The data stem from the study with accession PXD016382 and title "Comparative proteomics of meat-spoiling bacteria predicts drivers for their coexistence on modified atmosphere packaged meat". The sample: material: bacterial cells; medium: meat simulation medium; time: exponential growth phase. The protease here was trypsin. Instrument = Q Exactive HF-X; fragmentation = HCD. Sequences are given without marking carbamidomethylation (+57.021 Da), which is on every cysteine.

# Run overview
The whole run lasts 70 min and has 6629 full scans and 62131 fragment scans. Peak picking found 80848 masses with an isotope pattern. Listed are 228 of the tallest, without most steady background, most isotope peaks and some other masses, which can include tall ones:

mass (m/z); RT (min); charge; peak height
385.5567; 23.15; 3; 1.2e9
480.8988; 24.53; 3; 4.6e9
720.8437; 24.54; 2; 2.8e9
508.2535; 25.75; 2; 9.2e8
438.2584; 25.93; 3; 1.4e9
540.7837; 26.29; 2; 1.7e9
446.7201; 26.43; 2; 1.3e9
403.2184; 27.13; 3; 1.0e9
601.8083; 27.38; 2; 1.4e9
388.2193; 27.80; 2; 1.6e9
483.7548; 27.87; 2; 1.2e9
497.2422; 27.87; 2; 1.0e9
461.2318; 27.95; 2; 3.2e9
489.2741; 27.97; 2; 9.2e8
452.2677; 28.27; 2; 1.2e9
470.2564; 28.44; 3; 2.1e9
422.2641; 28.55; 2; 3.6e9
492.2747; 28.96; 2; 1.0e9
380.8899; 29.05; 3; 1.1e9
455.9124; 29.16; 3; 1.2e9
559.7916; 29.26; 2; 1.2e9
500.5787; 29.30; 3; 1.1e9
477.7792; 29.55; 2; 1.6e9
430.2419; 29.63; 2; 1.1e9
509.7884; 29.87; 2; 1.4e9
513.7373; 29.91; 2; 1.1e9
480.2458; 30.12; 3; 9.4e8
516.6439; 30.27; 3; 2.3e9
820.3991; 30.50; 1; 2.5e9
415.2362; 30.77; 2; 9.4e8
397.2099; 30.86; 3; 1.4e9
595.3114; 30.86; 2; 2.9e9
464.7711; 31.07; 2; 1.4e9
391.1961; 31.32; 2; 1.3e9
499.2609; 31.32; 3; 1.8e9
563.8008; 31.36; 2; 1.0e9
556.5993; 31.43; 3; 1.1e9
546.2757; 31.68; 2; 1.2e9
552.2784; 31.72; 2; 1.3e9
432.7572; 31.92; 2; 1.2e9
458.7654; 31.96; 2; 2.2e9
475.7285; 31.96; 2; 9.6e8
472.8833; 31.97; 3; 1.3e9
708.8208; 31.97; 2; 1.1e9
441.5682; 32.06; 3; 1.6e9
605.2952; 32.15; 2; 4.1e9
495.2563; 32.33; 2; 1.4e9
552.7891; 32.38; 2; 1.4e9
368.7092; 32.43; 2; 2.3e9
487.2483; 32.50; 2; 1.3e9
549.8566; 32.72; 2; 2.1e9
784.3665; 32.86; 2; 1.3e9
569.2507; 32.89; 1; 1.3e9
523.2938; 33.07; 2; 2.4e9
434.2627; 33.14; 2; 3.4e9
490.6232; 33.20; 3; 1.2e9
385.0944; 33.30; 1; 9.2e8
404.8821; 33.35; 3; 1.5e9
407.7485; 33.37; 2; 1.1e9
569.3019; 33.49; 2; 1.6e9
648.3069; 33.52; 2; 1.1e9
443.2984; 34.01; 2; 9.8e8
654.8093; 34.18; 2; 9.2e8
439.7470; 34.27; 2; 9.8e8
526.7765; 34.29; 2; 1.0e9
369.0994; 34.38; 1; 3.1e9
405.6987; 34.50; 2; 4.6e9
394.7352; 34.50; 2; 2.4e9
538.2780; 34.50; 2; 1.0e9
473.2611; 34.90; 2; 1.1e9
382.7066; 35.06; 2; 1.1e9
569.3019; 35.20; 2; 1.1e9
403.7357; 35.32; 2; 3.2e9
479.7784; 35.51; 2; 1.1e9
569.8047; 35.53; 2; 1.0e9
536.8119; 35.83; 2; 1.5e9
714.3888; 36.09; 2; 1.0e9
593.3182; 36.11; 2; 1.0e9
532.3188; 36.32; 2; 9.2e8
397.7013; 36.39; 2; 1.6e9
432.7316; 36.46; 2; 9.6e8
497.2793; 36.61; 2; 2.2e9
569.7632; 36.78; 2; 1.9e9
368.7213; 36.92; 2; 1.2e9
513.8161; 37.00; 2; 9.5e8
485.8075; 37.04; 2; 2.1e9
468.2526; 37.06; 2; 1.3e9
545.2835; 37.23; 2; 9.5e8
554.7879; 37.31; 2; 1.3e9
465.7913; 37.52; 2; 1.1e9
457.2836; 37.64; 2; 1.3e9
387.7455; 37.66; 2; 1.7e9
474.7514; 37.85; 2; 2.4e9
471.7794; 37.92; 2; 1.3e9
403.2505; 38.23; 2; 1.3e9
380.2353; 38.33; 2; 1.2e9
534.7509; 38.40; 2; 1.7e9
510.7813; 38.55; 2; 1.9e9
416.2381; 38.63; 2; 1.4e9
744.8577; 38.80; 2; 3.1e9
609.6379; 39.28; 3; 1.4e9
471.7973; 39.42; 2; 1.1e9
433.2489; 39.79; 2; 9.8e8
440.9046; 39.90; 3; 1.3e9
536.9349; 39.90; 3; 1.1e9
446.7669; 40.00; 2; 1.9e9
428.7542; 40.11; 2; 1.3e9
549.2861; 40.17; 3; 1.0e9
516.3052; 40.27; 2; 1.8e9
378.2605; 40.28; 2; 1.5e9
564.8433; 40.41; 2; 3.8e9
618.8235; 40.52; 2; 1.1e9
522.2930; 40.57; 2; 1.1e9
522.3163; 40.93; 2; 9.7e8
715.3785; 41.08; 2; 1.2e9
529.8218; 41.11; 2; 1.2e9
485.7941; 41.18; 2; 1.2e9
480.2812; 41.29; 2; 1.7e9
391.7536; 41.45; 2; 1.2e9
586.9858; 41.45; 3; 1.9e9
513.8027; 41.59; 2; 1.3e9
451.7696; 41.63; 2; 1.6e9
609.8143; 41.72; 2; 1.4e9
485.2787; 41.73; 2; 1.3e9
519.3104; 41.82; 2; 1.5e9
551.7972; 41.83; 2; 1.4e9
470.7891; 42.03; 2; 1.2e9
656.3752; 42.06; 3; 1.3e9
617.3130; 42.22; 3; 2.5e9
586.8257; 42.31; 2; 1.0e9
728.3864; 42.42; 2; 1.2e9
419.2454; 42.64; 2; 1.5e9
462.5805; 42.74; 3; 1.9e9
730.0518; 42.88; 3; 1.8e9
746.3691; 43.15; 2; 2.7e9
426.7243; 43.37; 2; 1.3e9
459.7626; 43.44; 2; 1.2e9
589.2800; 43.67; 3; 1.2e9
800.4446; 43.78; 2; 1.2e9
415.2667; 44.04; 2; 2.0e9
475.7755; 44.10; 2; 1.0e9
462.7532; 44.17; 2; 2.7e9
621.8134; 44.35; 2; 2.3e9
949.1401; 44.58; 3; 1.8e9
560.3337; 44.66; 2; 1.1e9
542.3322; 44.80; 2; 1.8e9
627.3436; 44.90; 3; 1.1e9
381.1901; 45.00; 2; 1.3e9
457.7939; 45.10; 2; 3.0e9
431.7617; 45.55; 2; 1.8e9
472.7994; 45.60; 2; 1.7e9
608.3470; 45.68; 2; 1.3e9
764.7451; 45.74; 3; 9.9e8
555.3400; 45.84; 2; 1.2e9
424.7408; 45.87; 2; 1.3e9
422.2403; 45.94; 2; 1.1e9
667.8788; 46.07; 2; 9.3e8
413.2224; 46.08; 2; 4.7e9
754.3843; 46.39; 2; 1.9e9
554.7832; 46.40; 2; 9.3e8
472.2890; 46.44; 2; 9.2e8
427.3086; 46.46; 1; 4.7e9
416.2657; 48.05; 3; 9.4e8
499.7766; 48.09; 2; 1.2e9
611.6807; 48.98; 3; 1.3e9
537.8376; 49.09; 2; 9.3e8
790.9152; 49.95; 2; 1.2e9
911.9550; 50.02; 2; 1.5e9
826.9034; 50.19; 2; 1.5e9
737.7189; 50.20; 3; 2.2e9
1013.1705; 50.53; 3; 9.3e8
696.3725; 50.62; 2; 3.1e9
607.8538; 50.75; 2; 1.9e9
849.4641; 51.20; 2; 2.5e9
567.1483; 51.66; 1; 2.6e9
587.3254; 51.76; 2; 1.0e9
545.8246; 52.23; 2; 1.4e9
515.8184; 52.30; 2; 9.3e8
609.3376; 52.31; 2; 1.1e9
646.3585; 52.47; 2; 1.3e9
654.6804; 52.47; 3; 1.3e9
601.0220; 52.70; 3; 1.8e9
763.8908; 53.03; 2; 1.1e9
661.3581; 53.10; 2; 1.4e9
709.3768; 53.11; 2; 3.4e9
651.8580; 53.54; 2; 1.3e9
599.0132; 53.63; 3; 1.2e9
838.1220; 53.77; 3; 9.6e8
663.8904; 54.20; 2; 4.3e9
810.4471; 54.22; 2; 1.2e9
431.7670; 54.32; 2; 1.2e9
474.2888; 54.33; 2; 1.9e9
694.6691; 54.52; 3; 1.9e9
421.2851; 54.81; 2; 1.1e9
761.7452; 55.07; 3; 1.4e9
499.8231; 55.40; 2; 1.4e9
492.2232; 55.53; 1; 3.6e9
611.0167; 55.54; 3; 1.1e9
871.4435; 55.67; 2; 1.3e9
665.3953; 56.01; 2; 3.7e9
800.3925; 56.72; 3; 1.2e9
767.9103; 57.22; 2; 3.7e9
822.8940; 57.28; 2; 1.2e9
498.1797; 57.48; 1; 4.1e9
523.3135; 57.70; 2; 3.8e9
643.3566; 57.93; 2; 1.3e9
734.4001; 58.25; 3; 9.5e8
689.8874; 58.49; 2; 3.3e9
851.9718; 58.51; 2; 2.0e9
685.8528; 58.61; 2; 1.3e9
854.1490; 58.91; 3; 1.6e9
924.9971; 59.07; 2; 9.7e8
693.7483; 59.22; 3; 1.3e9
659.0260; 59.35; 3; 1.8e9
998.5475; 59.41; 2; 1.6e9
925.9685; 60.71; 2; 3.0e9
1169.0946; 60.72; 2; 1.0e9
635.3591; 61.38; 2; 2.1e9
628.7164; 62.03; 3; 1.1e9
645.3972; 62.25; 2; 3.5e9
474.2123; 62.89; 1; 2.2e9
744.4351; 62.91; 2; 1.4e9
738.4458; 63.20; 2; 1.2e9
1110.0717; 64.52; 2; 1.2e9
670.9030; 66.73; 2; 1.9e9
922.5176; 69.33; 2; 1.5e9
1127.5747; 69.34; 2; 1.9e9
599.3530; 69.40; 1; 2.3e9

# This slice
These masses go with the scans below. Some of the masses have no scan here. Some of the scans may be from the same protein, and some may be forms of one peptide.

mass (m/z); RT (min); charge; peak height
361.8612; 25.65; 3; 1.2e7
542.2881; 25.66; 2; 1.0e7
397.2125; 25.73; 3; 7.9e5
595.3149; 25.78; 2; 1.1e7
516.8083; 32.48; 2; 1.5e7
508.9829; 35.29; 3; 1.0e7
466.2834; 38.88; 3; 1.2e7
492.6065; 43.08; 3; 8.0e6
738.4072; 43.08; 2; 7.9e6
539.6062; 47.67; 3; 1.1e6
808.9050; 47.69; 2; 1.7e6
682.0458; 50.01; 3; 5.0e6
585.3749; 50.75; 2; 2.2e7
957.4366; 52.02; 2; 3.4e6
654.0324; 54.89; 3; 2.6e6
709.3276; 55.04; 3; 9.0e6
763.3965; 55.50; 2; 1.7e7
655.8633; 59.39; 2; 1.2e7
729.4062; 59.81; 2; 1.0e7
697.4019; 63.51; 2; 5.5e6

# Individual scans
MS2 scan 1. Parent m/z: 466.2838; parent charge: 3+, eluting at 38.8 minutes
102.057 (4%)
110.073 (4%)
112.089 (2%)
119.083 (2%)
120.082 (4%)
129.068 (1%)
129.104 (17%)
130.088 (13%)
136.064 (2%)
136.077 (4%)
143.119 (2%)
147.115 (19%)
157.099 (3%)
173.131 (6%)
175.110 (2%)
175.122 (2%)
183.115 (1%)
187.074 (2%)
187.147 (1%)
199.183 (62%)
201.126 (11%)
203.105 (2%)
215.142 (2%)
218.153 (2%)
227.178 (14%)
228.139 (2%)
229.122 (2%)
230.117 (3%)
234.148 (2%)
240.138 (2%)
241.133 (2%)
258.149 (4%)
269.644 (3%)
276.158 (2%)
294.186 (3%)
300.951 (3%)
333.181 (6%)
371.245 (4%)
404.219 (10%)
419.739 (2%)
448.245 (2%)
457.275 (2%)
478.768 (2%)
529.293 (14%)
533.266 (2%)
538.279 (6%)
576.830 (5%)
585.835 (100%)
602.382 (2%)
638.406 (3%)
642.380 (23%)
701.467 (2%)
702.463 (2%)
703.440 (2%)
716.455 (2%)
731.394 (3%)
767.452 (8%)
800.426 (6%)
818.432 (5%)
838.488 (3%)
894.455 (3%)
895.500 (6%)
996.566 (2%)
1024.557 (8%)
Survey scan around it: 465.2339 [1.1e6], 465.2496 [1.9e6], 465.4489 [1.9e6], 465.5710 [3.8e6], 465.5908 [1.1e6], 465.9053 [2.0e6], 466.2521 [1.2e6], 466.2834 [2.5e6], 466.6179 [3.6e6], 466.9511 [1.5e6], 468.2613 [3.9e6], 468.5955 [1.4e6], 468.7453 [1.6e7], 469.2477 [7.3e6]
Peak identities:
147.12: y(1)
276.16: y(2)
333.18: y(3)
404.22: y(4)
533.27: y(5)
800.43: y(8)
478.77: y(9)++
529.29: y(10)++
585.84: y(11)++
642.38: y(12)++
227.18: b(2)
129.10: y(1)-H2O
130.09: y(1)-NH3
258.15: y(2)-H2O
576.83: y(11)-H2O++
199.18: a(2)
129.07: int(AG)
187.07: int(GE)
187.15: int(LT-CO)
201.13: int(VE-CO)
215.14: int(LT)
229.12: int(VE)
371.25: int(LTR)
102.06: immonium E
112.09: immonium R-NH3
Best candidate: LILTRPAVEAGEK 99%

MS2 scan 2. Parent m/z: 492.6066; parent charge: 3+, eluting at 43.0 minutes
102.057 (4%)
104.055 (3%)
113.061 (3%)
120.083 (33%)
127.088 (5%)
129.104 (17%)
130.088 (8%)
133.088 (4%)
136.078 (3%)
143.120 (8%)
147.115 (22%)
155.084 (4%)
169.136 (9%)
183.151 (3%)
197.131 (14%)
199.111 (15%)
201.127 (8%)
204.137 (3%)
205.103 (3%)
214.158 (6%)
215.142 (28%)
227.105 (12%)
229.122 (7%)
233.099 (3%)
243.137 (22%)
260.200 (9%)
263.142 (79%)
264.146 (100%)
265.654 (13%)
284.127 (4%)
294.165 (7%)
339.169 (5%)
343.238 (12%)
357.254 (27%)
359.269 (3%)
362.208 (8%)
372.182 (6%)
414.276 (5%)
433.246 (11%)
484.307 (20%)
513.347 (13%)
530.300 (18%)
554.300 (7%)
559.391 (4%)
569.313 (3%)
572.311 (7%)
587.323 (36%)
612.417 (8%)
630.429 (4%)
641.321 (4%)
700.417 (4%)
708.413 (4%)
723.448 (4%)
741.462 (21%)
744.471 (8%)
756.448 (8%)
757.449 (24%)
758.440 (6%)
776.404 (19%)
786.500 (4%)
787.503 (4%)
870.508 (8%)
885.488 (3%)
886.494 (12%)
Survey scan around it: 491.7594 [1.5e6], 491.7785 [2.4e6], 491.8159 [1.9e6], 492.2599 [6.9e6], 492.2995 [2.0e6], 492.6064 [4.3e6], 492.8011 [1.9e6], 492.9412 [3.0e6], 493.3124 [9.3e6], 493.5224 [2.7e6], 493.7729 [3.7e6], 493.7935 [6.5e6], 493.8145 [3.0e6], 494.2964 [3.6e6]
Peak identities:
147.12: y(1)
204.14: y(2)
362.21: y(4)
433.25: y(5)
530.30: y(6)
265.65: y(6)++
587.32: y(7)
294.17: y(7)++
572.31: b(5)
776.40: b(7)
129.10: y(1)-H2O
130.09: y(1)-NH3
569.31: y(7)-H2O
886.49: y(10)-H2O
554.30: b(5)-H2O
120.08: immonium F
Best candidate: KNDITFGIGPAGTGK 99%
Looks chimeric with: QLNATVVLK (2+, m/z 493.31): y(2) 260.20, y(3) 359.27, y(5) 559.39, y(6) 630.43, y(7) 744.47

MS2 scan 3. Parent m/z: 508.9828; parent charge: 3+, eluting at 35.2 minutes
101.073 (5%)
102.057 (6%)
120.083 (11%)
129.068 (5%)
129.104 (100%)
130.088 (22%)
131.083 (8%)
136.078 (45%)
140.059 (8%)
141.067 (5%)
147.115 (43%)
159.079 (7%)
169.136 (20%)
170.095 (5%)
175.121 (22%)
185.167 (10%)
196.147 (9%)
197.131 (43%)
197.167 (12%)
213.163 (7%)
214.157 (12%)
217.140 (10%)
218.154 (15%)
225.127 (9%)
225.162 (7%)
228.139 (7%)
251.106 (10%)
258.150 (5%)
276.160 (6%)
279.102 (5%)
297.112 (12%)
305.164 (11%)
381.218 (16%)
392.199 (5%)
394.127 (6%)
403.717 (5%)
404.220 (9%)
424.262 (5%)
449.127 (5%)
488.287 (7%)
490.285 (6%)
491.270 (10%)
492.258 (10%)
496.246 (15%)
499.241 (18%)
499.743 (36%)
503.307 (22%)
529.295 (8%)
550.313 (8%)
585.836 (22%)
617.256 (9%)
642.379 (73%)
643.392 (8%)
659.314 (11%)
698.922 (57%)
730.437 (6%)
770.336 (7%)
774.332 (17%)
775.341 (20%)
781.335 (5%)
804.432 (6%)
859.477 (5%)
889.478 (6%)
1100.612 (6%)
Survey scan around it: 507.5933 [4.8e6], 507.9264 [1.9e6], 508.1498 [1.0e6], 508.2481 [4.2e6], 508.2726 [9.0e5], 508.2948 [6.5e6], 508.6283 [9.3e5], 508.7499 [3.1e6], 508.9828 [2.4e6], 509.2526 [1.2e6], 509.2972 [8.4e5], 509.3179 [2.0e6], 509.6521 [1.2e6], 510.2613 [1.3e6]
Compared with scan 1, this peptide measures about 128.10 Da heavier. Shared peaks include that scan's y(1), y(2), y(4), y(10)++, y(11)++ and y(12)++.
Peak identities:
147.12: y(1)
276.16: y(2)
404.22: y(4)
529.30: y(10)++
585.84: y(11)++
642.38: y(12)++
698.92: y(13)++
129.10: y(1)-H2O
130.09: y(1)-NH3
258.15: y(2)-H2O
392.20: y(8)-NH3++
225.16: b(2)-NH3
169.14: b(3)-H2O++
503.31: prec-NH3+++
102.06: immonium E
Best candidate: KLILTRPAVEAGEK 99%

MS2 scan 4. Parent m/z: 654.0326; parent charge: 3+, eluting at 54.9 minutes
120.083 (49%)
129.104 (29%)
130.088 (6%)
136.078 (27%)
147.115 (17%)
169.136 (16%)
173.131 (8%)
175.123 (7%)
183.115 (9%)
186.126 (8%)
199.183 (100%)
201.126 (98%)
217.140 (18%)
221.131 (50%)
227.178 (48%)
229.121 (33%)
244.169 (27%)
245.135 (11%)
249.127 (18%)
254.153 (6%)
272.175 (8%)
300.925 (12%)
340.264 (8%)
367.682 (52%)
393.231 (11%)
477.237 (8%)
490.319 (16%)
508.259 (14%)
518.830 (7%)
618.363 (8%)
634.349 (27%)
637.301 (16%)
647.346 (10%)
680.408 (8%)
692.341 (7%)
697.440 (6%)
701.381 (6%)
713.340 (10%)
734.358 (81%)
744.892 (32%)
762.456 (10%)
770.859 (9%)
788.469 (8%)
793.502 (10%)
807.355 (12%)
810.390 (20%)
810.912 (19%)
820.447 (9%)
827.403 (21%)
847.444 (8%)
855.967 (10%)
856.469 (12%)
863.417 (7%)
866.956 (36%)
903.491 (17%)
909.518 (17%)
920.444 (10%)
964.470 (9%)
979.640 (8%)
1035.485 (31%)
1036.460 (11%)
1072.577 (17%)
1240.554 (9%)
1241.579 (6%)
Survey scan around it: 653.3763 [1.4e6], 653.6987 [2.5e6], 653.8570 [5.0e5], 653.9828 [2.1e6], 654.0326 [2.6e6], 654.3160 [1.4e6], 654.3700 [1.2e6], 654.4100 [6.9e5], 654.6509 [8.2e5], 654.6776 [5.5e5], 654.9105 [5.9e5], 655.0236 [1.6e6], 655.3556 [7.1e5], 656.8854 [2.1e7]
Peak identities:
147.12: y(1)
634.35: y(6)
909.52: y(8)
1072.58: y(9)
701.38: y(12)++
744.89: y(13)++
866.96: y(15)++
227.18: b(2)
340.26: b(3)
856.47: b(15)++
129.10: y(1)-H2O
130.09: y(1)-NH3
199.18: a(2)
120.08: immonium F
136.08: immonium Y
Best candidate: LILMSTDLYFKPTTSTK as its M+1 isotope 99%

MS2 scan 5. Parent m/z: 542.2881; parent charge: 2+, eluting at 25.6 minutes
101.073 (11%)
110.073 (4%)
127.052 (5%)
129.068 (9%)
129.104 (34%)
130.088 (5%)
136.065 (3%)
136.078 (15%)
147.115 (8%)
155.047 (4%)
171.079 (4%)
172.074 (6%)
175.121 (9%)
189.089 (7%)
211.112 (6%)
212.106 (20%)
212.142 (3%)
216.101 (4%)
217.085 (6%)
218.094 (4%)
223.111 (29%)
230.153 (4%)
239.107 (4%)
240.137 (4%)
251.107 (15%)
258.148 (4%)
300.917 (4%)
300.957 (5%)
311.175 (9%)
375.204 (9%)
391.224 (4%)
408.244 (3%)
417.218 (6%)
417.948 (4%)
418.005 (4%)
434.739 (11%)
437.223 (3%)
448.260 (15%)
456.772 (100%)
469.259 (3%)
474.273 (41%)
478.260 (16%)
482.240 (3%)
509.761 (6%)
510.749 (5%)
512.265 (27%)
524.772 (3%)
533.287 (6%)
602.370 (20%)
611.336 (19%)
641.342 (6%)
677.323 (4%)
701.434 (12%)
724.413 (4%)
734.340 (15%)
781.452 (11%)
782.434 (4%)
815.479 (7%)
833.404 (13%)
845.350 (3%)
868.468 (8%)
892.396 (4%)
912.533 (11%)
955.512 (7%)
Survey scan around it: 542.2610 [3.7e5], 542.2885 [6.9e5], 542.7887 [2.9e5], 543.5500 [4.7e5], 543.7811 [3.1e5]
Peak identities:
175.12: y(1)
375.20: y(3)
512.27: y(4)
611.34: y(5)
724.41: y(6)
781.45: y(7)
391.22: y(7)++
868.47: y(8)
434.74: y(8)++
955.51: y(9)
478.26: y(9)++
129.07: b(2)
216.10: b(3)
469.26: y(9)-H2O++
101.07: a(2)
533.29: prec-H2O++
240.14: int(SGL-H2O)
258.15: int(SGL)
437.22: int(VHAE)
110.07: immonium H
Best candidate: GASSGLVHAER 99%

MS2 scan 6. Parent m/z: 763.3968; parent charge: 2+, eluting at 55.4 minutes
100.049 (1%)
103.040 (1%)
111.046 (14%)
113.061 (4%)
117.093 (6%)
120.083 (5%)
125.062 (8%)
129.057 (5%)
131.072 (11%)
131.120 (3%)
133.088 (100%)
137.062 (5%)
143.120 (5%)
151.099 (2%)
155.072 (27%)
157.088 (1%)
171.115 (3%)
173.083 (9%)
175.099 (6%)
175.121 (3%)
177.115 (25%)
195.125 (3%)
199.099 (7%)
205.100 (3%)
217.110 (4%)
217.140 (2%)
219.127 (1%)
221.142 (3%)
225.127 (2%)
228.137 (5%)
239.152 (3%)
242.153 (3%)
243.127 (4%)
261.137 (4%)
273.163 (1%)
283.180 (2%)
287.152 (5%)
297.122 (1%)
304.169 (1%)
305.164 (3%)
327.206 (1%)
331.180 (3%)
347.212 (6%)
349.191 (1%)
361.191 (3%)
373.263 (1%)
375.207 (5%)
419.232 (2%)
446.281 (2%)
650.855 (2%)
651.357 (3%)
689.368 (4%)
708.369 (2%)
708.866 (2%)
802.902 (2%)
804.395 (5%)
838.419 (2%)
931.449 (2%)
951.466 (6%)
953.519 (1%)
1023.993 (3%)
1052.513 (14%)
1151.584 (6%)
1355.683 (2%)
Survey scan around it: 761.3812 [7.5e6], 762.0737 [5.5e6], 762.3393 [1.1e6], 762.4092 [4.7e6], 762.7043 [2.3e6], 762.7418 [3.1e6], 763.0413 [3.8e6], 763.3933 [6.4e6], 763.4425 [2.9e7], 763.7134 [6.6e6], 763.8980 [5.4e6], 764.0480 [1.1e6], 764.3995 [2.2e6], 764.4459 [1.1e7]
Peak identities:
175.12: y(1)
373.26: y(3)
689.37: y(6)
804.40: y(7)
951.47: y(8)
1052.51: y(9)
1151.58: y(10)
1355.68: y(12)
171.12: b(2)
228.14: b(3)
375.21: b(4)
143.12: a(2)
347.21: a(4)
120.08: immonium F
Best candidate: GIGFVTFDSNDVVR 99%

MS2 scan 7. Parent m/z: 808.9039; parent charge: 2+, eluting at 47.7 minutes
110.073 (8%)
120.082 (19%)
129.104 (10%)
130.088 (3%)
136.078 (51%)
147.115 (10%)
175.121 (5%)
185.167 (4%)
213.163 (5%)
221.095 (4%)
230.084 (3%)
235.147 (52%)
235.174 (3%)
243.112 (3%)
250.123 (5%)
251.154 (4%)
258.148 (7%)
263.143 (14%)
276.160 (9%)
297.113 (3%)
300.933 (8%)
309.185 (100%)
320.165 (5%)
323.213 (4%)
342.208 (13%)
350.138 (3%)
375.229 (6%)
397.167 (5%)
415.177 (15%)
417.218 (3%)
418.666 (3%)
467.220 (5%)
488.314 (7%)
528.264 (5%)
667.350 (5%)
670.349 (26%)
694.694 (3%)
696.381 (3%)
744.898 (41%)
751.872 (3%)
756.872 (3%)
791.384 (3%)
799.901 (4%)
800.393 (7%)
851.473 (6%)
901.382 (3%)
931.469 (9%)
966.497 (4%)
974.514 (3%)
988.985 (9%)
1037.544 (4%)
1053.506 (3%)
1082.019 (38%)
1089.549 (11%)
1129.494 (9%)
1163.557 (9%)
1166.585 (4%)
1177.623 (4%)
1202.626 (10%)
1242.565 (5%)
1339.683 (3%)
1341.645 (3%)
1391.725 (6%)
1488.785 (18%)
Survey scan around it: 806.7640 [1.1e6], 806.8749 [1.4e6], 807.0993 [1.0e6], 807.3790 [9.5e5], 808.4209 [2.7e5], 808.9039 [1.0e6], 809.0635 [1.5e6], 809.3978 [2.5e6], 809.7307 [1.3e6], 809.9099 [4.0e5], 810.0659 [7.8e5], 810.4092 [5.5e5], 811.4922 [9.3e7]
Peak identities:
147.12: y(1)
276.16: y(2)
375.23: y(3)
488.31: y(4)
974.51: y(8)
1089.55: y(9)
1202.63: y(10)
1339.68: y(11)
670.35: y(11)++
751.87: y(12)++
415.18: b(3)
528.26: b(4)
901.38: b(7)
1129.49: b(9)
1242.57: b(10)
1341.65: b(11)
129.10: y(1)-H2O
130.09: y(1)-NH3
258.15: y(2)-H2O
397.17: b(3)-H2O
250.12: a(2)
799.90: prec-H2O++
800.39: prec-NH3++
342.21: int(LDI)
110.07: immonium H
136.08: immonium Y
Best candidate: NYHLDEELDIVEK 99%
Looks chimeric with: VYGEDGGQMPPKEADALTEYVR (3+, m/z 809.06): y(1) 175.12, b(2) 263.14, b(3) 320.17, y(5) 667.35, y(7) 851.47, y(8) 966.50, y(9) 1037.54, y(10) 1166.59, y(12) 1391.73, y(13) 1488.79

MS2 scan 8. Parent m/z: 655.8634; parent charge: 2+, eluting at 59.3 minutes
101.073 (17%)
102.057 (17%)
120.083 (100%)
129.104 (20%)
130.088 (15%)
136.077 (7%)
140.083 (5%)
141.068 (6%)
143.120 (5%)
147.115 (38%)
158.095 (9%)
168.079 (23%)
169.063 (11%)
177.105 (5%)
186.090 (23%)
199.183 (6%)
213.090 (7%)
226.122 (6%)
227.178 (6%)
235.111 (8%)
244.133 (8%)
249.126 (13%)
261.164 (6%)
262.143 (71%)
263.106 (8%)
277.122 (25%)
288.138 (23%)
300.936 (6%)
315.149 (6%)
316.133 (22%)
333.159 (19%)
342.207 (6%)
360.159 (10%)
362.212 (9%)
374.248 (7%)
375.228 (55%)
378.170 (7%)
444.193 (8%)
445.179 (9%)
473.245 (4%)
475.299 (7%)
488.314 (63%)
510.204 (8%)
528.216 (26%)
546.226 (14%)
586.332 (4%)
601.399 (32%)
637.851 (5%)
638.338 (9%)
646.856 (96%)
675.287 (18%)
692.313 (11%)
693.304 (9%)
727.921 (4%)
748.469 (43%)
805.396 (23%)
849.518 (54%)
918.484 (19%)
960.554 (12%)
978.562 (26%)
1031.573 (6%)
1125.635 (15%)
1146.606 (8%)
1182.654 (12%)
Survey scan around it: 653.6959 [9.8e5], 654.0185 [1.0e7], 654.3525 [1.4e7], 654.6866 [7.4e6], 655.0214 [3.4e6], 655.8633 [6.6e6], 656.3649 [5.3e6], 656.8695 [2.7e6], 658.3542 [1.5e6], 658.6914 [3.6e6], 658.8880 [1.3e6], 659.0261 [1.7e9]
Peak identities:
147.12: y(1)
262.14: y(2)
375.23: y(3)
488.31: y(4)
601.40: y(5)
748.47: y(6)
849.52: y(7)
978.56: y(8)
1125.64: y(9)
1182.65: y(10)
186.09: b(2)
333.16: b(3)
129.10: y(1)-H2O
130.09: y(1)-NH3
244.13: y(2)-H2O
960.55: y(8)-H2O
168.08: b(2)-H2O
169.06: b(2)-NH3
315.15: b(3)-H2O
316.13: b(3)-NH3
444.19: b(4)-H2O
445.18: b(4)-NH3
546.23: b(5)-NH3
692.31: b(6)-H2O
805.40: b(7)-H2O
918.48: b(8)-H2O
1031.57: b(9)-H2O
1146.61: b(10)-H2O
101.07: a(1)
158.10: a(2)
646.86: prec-H2O++
199.18: int(IL-CO)
227.18: int(IL)
249.13: int(TF)
261.16: int(FI)
277.12: int(FE)
342.21: int(LLD)
360.16: int(FET-H2O)
362.21: int(TFI)
374.25: int(FIL)
378.17: int(FET)
475.30: int(TFIL)
102.06: immonium E
120.08: immonium F
Best candidate: QGFETFILLDK 99%

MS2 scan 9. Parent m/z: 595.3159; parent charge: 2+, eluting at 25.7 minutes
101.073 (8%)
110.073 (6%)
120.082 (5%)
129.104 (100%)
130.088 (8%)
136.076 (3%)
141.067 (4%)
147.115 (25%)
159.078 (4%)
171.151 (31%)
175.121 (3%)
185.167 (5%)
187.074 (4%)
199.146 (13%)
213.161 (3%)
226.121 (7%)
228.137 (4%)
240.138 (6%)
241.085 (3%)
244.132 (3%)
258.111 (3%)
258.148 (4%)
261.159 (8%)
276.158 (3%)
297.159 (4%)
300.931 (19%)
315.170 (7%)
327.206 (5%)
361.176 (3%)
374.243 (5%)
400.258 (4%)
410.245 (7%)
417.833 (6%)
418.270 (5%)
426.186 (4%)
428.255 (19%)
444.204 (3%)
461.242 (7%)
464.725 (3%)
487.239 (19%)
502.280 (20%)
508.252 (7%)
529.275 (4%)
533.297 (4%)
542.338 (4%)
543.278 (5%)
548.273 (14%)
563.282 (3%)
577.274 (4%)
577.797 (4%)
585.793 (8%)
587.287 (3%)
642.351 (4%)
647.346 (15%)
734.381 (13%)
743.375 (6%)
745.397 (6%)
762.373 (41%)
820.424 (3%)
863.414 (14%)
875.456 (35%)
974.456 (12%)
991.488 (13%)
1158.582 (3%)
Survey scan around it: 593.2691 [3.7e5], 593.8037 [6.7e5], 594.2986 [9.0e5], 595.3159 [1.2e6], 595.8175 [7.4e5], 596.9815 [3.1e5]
Peak identities:
147.12: y(1)
276.16: y(2)
461.24: y(4)
548.27: y(5)
647.35: y(6)
762.37: y(7)
875.46: y(8)
502.28: y(9)++
187.07: b(2)
315.17: b(3)
428.26: b(4)
543.28: b(5)
642.35: b(6)
129.10: y(1)-H2O
130.09: y(1)-NH3
258.15: y(2)-H2O
297.16: b(3)-H2O
410.25: b(4)-H2O
159.08: a(2)
400.26: a(4)
226.12: int(VSG-H2O)
244.13: int(VSG)
101.07: immonium Q
Best candidate: GEKIDVSGQEK 99%

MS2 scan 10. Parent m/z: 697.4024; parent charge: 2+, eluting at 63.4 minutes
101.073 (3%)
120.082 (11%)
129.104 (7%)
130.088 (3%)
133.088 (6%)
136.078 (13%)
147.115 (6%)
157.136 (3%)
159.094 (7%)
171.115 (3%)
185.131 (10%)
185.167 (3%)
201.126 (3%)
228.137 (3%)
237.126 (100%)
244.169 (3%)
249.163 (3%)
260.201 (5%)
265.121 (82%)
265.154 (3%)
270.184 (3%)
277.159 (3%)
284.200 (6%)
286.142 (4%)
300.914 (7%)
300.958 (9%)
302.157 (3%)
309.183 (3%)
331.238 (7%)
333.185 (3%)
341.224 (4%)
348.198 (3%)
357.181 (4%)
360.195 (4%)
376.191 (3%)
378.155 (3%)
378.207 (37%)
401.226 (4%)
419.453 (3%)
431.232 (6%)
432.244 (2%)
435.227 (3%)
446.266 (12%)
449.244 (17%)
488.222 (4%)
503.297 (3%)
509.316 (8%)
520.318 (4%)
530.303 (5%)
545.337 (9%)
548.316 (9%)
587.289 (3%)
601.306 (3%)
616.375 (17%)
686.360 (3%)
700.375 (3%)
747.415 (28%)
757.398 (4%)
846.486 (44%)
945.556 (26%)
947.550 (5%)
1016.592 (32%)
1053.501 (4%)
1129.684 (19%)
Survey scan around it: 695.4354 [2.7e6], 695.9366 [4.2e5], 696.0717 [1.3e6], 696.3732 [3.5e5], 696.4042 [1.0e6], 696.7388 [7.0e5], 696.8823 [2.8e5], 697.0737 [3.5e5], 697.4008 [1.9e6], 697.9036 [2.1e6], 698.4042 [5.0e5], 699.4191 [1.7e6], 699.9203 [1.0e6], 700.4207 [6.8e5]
Peak identities:
147.12: y(1)
260.20: y(2)
331.24: y(3)
446.27: y(4)
545.34: y(5)
616.38: y(6)
747.42: y(7)
846.49: y(8)
945.56: y(9)
1016.59: y(10)
1129.68: y(11)
265.12: b(2)
378.21: b(3)
449.24: b(4)
548.32: b(5)
129.10: y(1)-H2O
130.09: y(1)-NH3
360.20: b(3)-H2O
431.23: b(4)-H2O
530.30: b(5)-H2O
237.13: a(2)
520.32: a(5)
157.14: int(LA-CO)
171.12: int(AV)
185.13: int(LA)
249.16: int(YL-CO)
270.18: int(AVV)
277.16: int(YL)
284.20: int(LAV)
286.14: int(AVD)
302.16: int(VMA)
348.20: int(YLA)
357.18: int(AVDA)
401.23: int(AVVM)
136.08: immonium Y
Best candidate: TYLAVVMAVDALK 99%

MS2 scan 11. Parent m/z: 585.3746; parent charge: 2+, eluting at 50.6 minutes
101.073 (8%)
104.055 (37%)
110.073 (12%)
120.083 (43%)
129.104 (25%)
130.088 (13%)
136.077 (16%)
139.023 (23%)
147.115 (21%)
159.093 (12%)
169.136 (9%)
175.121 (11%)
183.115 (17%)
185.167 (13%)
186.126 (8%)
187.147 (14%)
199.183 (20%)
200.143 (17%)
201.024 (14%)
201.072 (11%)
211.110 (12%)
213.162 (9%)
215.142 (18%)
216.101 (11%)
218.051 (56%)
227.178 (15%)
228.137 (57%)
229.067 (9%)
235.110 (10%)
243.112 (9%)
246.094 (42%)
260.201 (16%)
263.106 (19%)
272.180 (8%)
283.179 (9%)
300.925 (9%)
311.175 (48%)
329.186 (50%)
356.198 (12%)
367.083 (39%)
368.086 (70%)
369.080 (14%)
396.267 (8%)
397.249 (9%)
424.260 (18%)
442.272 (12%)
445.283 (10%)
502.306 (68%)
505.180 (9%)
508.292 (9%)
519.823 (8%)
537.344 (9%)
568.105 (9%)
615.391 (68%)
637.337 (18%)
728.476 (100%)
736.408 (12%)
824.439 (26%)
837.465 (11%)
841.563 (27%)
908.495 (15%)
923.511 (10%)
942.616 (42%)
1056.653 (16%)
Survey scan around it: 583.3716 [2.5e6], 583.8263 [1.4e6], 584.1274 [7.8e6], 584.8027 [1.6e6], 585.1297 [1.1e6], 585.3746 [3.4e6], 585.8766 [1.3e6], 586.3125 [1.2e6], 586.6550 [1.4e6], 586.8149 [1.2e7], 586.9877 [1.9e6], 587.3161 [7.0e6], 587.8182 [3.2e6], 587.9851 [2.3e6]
Peak identities:
147.12: y(1)
260.20: y(2)
445.28: y(4)
502.31: y(5)
615.39: y(6)
728.48: y(7)
841.56: y(8)
942.62: y(9)
1056.65: y(10)
228.14: b(2)
329.19: b(3)
442.27: b(4)
129.10: y(1)-H2O
130.09: y(1)-NH3
519.82: y(10)-H2O++
211.11: b(2)-NH3
311.18: b(3)-H2O
424.26: b(4)-H2O
537.34: b(5)-H2O
200.14: a(2)
187.15: int(TI-CO)
199.18: int(IL-CO)
215.14: int(TI)
216.10: int(NT)
227.18: int(IL)
243.11: int(GGQ)
356.20: int(IGGQ)
101.07: immonium Q
Best candidate: INTILIGGQLK 99%
Looks chimeric with: FDATVEVAYR (2+, m/z 585.80): y(1) 175.12, b(2) 263.11, y(4) 508.29, y(5) 637.34, y(6) 736.41, y(8) 908.50

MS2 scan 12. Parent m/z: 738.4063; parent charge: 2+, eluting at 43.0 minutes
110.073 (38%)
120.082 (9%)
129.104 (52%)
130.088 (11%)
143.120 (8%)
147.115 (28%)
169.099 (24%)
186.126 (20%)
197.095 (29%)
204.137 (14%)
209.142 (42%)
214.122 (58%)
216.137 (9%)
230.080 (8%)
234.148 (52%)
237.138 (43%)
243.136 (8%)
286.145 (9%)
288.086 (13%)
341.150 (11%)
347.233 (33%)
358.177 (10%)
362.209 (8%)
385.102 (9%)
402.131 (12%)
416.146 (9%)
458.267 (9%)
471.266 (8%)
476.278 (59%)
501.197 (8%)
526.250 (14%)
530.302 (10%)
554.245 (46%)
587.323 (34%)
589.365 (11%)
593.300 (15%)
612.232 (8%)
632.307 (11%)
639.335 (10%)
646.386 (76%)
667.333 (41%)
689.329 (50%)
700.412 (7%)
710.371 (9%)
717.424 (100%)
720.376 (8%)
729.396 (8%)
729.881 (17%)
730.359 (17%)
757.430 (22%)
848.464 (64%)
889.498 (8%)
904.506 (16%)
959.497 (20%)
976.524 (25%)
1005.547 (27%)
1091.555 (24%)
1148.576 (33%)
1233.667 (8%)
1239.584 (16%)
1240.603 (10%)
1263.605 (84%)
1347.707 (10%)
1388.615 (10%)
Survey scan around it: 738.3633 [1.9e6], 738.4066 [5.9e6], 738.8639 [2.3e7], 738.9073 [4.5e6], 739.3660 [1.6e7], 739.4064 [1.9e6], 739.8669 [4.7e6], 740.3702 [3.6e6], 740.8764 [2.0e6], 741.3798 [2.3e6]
Same neutral mass as scan 2, in a different charge state and at about the same time. Recurring here: scan 2's y(1), y(2), y(4), y(6) and y(7).
Peak identities:
147.12: y(1)
204.14: y(2)
362.21: y(4)
530.30: y(6)
587.32: y(7)
700.41: y(8)
757.43: y(9)
904.51: y(10)
1005.55: y(11)
1233.67: y(13)
1347.71: y(14)
358.18: b(3)
471.27: b(4)
889.50: b(8)
129.10: y(1)-H2O
130.09: y(1)-NH3
186.13: y(2)-H2O
341.15: b(3)-NH3
729.40: prec-H2O++
120.08: immonium F
Best candidate: KNDITFGIGPAGTGK 99%

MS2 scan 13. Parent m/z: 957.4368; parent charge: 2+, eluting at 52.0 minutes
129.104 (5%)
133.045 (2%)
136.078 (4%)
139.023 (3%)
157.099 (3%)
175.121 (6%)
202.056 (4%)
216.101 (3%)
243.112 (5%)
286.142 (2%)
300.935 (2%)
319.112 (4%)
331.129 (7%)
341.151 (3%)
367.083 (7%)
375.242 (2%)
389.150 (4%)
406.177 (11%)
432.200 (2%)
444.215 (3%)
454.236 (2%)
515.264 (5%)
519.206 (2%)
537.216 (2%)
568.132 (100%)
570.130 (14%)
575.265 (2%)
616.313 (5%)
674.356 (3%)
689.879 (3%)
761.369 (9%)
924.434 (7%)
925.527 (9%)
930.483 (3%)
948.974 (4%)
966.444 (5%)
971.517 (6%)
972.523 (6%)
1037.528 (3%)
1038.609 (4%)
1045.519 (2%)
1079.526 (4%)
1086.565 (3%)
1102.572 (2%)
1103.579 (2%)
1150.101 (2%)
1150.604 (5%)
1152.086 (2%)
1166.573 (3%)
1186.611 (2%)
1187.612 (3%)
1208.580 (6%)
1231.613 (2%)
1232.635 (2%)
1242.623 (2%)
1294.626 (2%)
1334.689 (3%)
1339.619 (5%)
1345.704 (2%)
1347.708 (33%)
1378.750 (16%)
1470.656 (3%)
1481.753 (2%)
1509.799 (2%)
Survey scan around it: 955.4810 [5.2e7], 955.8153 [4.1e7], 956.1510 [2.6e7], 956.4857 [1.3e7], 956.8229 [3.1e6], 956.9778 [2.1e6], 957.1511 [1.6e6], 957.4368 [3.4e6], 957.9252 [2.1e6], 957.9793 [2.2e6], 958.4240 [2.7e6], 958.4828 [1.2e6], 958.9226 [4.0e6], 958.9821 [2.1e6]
Peak identities:
175.12: y(1)
966.44: y(8)
1079.53: y(9)
1208.58: y(10)
1339.62: y(11)
1470.66: y(12)
216.10: b(2)
331.13: b(3)
444.22: b(4)
674.36: y(6)-H2O
133.05: immonium C(cam)
Best candidate: SQDLMMELNCSESTIR 90%
Looks chimeric with: IGTSDFQEIYPCESLR (2+, m/z 957.96): y(3) 375.24, y(6) 761.37, y(7) 924.43, y(8) 1037.53, y(9) 1166.57, y(10) 1294.63

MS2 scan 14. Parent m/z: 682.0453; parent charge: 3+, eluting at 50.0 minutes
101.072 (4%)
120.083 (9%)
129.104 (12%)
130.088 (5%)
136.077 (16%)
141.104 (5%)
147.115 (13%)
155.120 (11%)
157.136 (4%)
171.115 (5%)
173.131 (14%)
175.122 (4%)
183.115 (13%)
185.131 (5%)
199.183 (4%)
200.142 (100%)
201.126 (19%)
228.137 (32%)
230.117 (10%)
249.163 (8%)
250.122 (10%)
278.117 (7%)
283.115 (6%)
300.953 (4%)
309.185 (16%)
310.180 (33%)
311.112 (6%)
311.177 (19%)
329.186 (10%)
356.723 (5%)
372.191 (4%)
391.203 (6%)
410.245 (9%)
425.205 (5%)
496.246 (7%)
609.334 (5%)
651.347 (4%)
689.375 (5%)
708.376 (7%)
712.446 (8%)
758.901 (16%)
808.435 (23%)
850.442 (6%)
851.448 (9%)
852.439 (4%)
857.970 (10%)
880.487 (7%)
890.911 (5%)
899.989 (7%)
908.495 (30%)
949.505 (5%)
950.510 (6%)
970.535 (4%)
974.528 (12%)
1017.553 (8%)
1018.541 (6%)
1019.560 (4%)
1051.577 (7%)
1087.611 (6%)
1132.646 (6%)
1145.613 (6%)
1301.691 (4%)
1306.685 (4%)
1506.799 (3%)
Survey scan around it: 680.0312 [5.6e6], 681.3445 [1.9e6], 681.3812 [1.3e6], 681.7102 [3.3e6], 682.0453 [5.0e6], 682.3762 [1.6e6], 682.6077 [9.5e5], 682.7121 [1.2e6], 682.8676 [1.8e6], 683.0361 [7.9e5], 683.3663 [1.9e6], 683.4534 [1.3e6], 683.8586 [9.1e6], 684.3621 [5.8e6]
Peak identities:
147.12: y(1)
310.18: y(2)
425.21: y(3)
496.25: y(4)
609.33: y(5)
880.49: y(8)
1017.55: y(9)
1145.61: y(10)
1301.69: y(12)
708.38: y(13)++
758.90: y(14)++
808.44: y(15)++
857.97: y(16)++
908.50: y(17)++
228.14: b(2)
329.19: b(3)
129.10: y(1)-H2O
130.09: y(1)-NH3
899.99: y(17)-NH3++
311.18: b(3)-H2O
410.25: b(4)-H2O
200.14: a(2)
157.14: int(LA-CO)
173.13: int(TV-CO)
183.12: int(TV-H2O)
185.13: int(LA)
201.13: int(TV)
372.19: int(VTNG)
101.07: immonium Q
136.08: immonium Y
Best candidate: NITVVTNGVQHASLLADYK as its M+1 isotope 99%

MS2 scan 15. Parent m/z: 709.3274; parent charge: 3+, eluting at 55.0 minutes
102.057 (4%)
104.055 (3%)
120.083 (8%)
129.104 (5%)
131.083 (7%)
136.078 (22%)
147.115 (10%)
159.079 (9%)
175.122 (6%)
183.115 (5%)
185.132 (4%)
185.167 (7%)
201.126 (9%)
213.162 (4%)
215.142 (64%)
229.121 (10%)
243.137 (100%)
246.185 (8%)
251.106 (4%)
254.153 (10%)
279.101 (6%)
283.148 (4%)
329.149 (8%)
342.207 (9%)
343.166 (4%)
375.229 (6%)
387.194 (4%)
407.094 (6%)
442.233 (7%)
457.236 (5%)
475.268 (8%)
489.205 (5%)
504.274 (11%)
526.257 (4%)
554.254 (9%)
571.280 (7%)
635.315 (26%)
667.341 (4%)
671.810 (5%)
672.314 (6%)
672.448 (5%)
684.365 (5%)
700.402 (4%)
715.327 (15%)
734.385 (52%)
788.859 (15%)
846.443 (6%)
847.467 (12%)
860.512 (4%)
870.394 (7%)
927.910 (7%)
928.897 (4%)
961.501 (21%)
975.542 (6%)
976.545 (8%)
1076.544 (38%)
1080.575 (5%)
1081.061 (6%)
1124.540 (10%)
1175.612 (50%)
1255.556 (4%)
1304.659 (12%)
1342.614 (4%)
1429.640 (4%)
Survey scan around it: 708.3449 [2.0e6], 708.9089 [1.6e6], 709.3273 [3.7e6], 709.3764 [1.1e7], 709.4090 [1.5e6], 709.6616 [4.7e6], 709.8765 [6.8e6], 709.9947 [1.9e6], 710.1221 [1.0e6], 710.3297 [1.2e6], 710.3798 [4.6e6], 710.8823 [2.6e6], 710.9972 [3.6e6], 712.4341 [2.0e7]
Peak identities:
175.12: y(1)
475.27: y(4)
846.44: y(7)
1124.54: y(9)
1342.61: y(11)
671.81: y(11)++
1429.64: y(12)
715.33: y(12)++
788.86: y(13)++
870.39: y(14)++
927.91: y(15)++
159.08: b(2)
387.19: b(4)
554.25: y(9)-NH3++
254.15: b(3)-H2O
131.08: a(2)
102.06: immonium E
104.06: immonium M
120.08: immonium F
136.08: immonium Y
672.31: y(11)++ isotope
Best candidate: GTLDYFSSMYDEEIGKDR 99%
Looks chimeric with: IEVDNIVMEEVK (2+, m/z 709.37): y(1) 147.12, b(2) 243.14, y(2) 246.19, b(3) 342.21, y(3) 375.23, b(4) 457.24, y(4) 504.27, b(5) 571.28, y(5) 635.32, b(6) 684.37, y(6) 734.39, y(7) 847.47, y(9) 1076.54, y(10) 1175.61, y(11) 1304.66

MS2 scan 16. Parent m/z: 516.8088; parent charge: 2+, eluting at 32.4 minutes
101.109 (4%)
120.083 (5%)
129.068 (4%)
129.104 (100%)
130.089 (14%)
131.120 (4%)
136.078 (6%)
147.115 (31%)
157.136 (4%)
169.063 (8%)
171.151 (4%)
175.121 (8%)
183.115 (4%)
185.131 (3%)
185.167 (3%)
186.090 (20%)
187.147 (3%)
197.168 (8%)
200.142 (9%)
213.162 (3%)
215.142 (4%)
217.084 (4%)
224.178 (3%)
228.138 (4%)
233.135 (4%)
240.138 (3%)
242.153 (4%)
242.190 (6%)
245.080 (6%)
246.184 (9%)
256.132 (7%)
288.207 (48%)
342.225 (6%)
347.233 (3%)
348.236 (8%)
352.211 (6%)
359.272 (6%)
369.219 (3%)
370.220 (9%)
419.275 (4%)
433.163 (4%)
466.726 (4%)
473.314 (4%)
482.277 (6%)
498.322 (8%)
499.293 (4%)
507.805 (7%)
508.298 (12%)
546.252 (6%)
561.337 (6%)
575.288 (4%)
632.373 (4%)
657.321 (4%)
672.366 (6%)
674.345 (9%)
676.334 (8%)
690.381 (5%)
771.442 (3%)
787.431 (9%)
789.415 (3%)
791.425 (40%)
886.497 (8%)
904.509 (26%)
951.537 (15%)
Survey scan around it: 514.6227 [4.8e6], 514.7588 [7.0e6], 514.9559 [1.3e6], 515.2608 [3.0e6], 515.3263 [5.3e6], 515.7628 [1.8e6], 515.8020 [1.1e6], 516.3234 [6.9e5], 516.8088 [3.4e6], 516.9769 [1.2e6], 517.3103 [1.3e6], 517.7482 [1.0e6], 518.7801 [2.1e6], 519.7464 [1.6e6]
Peak identities:
147.12: y(1)
246.18: y(2)
359.27: y(3)
561.34: y(5)
690.38: y(6)
791.43: y(7)
904.51: y(8)
242.19: b(2)
674.35: b(6)
787.43: b(7)
886.50: b(8)
129.10: y(1)-H2O
130.09: y(1)-NH3
672.37: y(6)-H2O
224.18: b(2)-H2O
657.32: b(6)-NH3
101.11: a(1)
507.81: prec-H2O++
508.30: prec-NH3++
433.16: int(TESD)
Best candidate: KLTESDIVK 99%

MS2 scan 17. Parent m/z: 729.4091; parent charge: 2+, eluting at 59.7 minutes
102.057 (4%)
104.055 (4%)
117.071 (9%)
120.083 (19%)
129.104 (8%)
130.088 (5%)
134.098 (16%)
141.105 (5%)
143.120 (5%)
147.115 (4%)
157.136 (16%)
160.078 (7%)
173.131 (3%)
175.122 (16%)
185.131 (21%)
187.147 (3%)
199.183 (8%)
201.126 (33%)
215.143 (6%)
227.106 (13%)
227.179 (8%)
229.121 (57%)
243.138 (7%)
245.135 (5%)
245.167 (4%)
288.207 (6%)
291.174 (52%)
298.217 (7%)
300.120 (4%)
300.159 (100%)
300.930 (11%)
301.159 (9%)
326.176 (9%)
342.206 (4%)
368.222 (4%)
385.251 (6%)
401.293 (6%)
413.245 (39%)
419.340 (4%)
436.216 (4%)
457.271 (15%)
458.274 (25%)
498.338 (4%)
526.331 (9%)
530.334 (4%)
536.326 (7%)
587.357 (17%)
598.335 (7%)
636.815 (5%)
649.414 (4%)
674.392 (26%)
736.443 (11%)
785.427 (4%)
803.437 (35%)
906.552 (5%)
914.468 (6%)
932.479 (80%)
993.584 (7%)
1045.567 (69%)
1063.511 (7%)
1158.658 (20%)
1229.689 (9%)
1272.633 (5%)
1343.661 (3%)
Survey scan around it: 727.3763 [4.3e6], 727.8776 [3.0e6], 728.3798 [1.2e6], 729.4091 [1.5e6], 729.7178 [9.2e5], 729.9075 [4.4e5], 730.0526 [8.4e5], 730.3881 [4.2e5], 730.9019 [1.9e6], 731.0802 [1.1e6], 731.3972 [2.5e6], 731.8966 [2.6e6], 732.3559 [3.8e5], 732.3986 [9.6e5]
Peak identities:
175.12: y(1)
288.21: y(2)
401.29: y(3)
530.33: y(4)
587.36: y(5)
674.39: y(6)
803.44: y(7)
932.48: y(8)
1045.57: y(9)
1158.66: y(10)
1229.69: y(11)
229.12: b(2)
300.16: b(3)
413.25: b(4)
526.33: b(5)
785.43: y(7)-H2O
914.47: y(8)-H2O
201.13: a(2)
385.25: a(4)
498.34: a(5)
157.14: int(LA-CO)
185.13: int(LA)
199.18: int(LL-CO)
215.14: int(LE-CO)
227.18: int(LL)
243.14: int(LE)
298.22: int(LAL)
102.06: immonium E
Best candidate: DLALLEESGELIR 99%
Looks chimeric with: KVGDFVTSNDMSGLSLTFLR (3+, m/z 729.72): y(4) 536.33, y(5) 649.41, y(6) 736.44, y(8) 906.55, y(9) 993.58

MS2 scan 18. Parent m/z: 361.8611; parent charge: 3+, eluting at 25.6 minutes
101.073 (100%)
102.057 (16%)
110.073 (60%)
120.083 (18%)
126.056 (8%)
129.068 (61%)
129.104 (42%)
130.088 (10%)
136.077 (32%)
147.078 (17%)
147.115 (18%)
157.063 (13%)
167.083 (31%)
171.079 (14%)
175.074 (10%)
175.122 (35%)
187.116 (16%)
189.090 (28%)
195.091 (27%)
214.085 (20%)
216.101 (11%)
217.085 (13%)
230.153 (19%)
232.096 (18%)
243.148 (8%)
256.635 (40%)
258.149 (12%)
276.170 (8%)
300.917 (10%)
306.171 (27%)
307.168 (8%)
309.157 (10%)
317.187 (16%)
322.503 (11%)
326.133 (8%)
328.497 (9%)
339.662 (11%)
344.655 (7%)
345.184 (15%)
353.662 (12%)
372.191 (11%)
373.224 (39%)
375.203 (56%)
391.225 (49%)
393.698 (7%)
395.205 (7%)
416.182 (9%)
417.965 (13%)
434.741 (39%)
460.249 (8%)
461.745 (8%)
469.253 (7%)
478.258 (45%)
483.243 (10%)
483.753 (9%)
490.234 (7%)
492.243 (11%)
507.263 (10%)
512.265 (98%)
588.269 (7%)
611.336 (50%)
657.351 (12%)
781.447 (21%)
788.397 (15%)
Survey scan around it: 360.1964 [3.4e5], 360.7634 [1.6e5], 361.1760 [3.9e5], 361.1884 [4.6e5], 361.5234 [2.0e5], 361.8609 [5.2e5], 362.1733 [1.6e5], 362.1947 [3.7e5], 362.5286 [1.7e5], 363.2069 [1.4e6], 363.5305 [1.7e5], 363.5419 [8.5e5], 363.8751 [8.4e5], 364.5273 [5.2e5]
The same neutral mass as scan 5, at another charge and at about the same time. The peaks in common include scan 5's y(1), y(3), y(4), y(5), y(7), y(7)++, y(8)++ and y(9)++.
Peak identities:
175.12: y(1)
375.20: y(3)
512.27: y(4)
256.64: y(4)++
611.34: y(5)
306.17: y(5)++
781.45: y(7)
391.23: y(7)++
434.74: y(8)++
478.26: y(9)++
129.07: b(2)
216.10: b(3)
469.25: y(9)-H2O++
101.07: a(2)
147.08: int(SS-CO)
157.06: int(SS-H2O)
175.07: int(SS)
214.09: int(SSG-H2O)
232.10: int(SSG)
258.15: int(SGL)
345.18: int(SSGL)
102.06: immonium E
110.07: immonium H
Best candidate: GASSGLVHAER 99%

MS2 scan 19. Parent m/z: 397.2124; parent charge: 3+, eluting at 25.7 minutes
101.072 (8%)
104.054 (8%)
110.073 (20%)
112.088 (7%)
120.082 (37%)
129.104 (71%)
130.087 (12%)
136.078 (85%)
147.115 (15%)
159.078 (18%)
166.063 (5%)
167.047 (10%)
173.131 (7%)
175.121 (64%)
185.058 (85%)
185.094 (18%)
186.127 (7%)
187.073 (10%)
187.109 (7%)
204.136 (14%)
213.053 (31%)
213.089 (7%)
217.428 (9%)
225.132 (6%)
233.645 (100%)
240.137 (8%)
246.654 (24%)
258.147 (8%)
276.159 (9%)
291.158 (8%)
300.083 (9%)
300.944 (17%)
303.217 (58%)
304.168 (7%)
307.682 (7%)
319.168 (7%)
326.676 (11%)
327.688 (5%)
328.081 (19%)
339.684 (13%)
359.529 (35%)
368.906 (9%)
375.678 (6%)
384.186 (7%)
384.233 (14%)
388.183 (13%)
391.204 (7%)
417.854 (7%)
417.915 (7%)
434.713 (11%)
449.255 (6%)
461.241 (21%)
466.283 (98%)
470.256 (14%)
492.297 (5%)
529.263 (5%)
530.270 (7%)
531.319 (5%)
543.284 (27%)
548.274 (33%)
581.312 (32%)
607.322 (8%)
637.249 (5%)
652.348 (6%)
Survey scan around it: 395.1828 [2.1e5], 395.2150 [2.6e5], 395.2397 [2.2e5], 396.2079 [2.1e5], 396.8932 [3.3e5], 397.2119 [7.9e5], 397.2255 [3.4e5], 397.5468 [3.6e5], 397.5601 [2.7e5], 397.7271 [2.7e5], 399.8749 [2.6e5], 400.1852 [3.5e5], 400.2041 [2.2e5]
The same neutral mass as scan 9, at another charge and at about the same time. The peaks in common include that scan's b(2), b(5), y(1), y(2), y(4) and y(5).
Peak identities:
147.12: y(1)
276.16: y(2)
461.24: y(4)
548.27: y(5)
187.07: b(2)
543.28: b(5)
129.10: y(1)-H2O
130.09: y(1)-NH3
258.15: y(2)-H2O
159.08: a(2)
391.20: prec-H2O+++
101.07: immonium Q
Best candidate: GEKIDVSGQEK 90%

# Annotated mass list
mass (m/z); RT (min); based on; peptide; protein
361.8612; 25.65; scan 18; GASSGLVHAER; PhoH-like protein (A0AAW9JN08)
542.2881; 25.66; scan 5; GASSGLVHAER; PhoH-like protein (A0AAW9JN08)
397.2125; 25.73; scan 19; GEKIDVSGQEK; PhoH-like protein (A0AAW9JN08)
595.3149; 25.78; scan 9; GEKIDVSGQEK; PhoH-like protein (A0AAW9JN08)
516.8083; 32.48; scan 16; KLTESDIVK; DeoR/GlpR family DNA-binding transcription regulator (A0AAW9JUA1)
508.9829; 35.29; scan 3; KLILTRPAVEAGEK; PhoH-like protein (A0AAW9JN08)
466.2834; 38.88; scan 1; LILTRPAVEAGEK; PhoH-like protein (A0AAW9JN08)
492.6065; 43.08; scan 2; KNDITFGIGPAGTGK; PhoH-like protein (A0AAW9JN08)
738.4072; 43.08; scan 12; KNDITFGIGPAGTGK; PhoH-like protein (A0AAW9JN08)
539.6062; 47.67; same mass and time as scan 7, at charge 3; NYHLDEELDIVEK; DeoR/GlpR family DNA-binding transcription regulator (A0AAW9JUA1)
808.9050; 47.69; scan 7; NYHLDEELDIVEK; DeoR/GlpR family DNA-binding transcription regulator (A0AAW9JUA1)
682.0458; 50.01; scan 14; NITVVTNGVQHASLLADYK as its M+1 isotope; DeoR/GlpR family DNA-binding transcription regulator (A0AAW9JUA1)
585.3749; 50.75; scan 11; INTILIGGQLK; DeoR/GlpR family DNA-binding transcription regulator (A0AAW9JUA1)
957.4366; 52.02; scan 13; SQDLMMELNCSESTIR; DeoR/GlpR family DNA-binding transcription regulator (A0AAW9JUA1)
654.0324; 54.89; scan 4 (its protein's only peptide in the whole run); LILMSTDLYFKPTTSTK as its M+1 isotope; Uncharacterized protein (A0AAW9JTT9) (rests on one peptide)
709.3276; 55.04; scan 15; GTLDYFSSMYDEEIGKDR; PhoH-like protein (A0AAW9JN08)
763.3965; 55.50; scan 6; GIGFVTFDSNDVVR; PhoH-like protein (A0AAW9JN08)
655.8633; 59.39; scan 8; QGFETFILLDK; DeoR/GlpR family DNA-binding transcription regulator (A0AAW9JUA1)
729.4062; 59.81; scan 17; DLALLEESGELIR; DeoR/GlpR family DNA-binding transcription regulator (A0AAW9JUA1)
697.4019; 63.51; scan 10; TYLAVVMAVDALK; PhoH-like protein (A0AAW9JN08)

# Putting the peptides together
- Scans 1, 2, 3, 5, 6, 9, 10, 12, 15, 18 and 19: 8 peptides of PhoH-like protein (RAK27_04865, A0AAW9JN08). These scans cover residues 45-55, 92-109, 130-157, 163-176, 275-285 and 292-305 of its 328 residues.
- Scans 7, 8, 11, 13, 14, 16 and 17: 7 peptides of DeoR/GlpR family DNA-binding transcription regulator (RAK27_05925, A0AAW9JUA1). These scans cover residues 13-37, 39-51, 59-71, 115-144 and 197-207 of its 250 residues.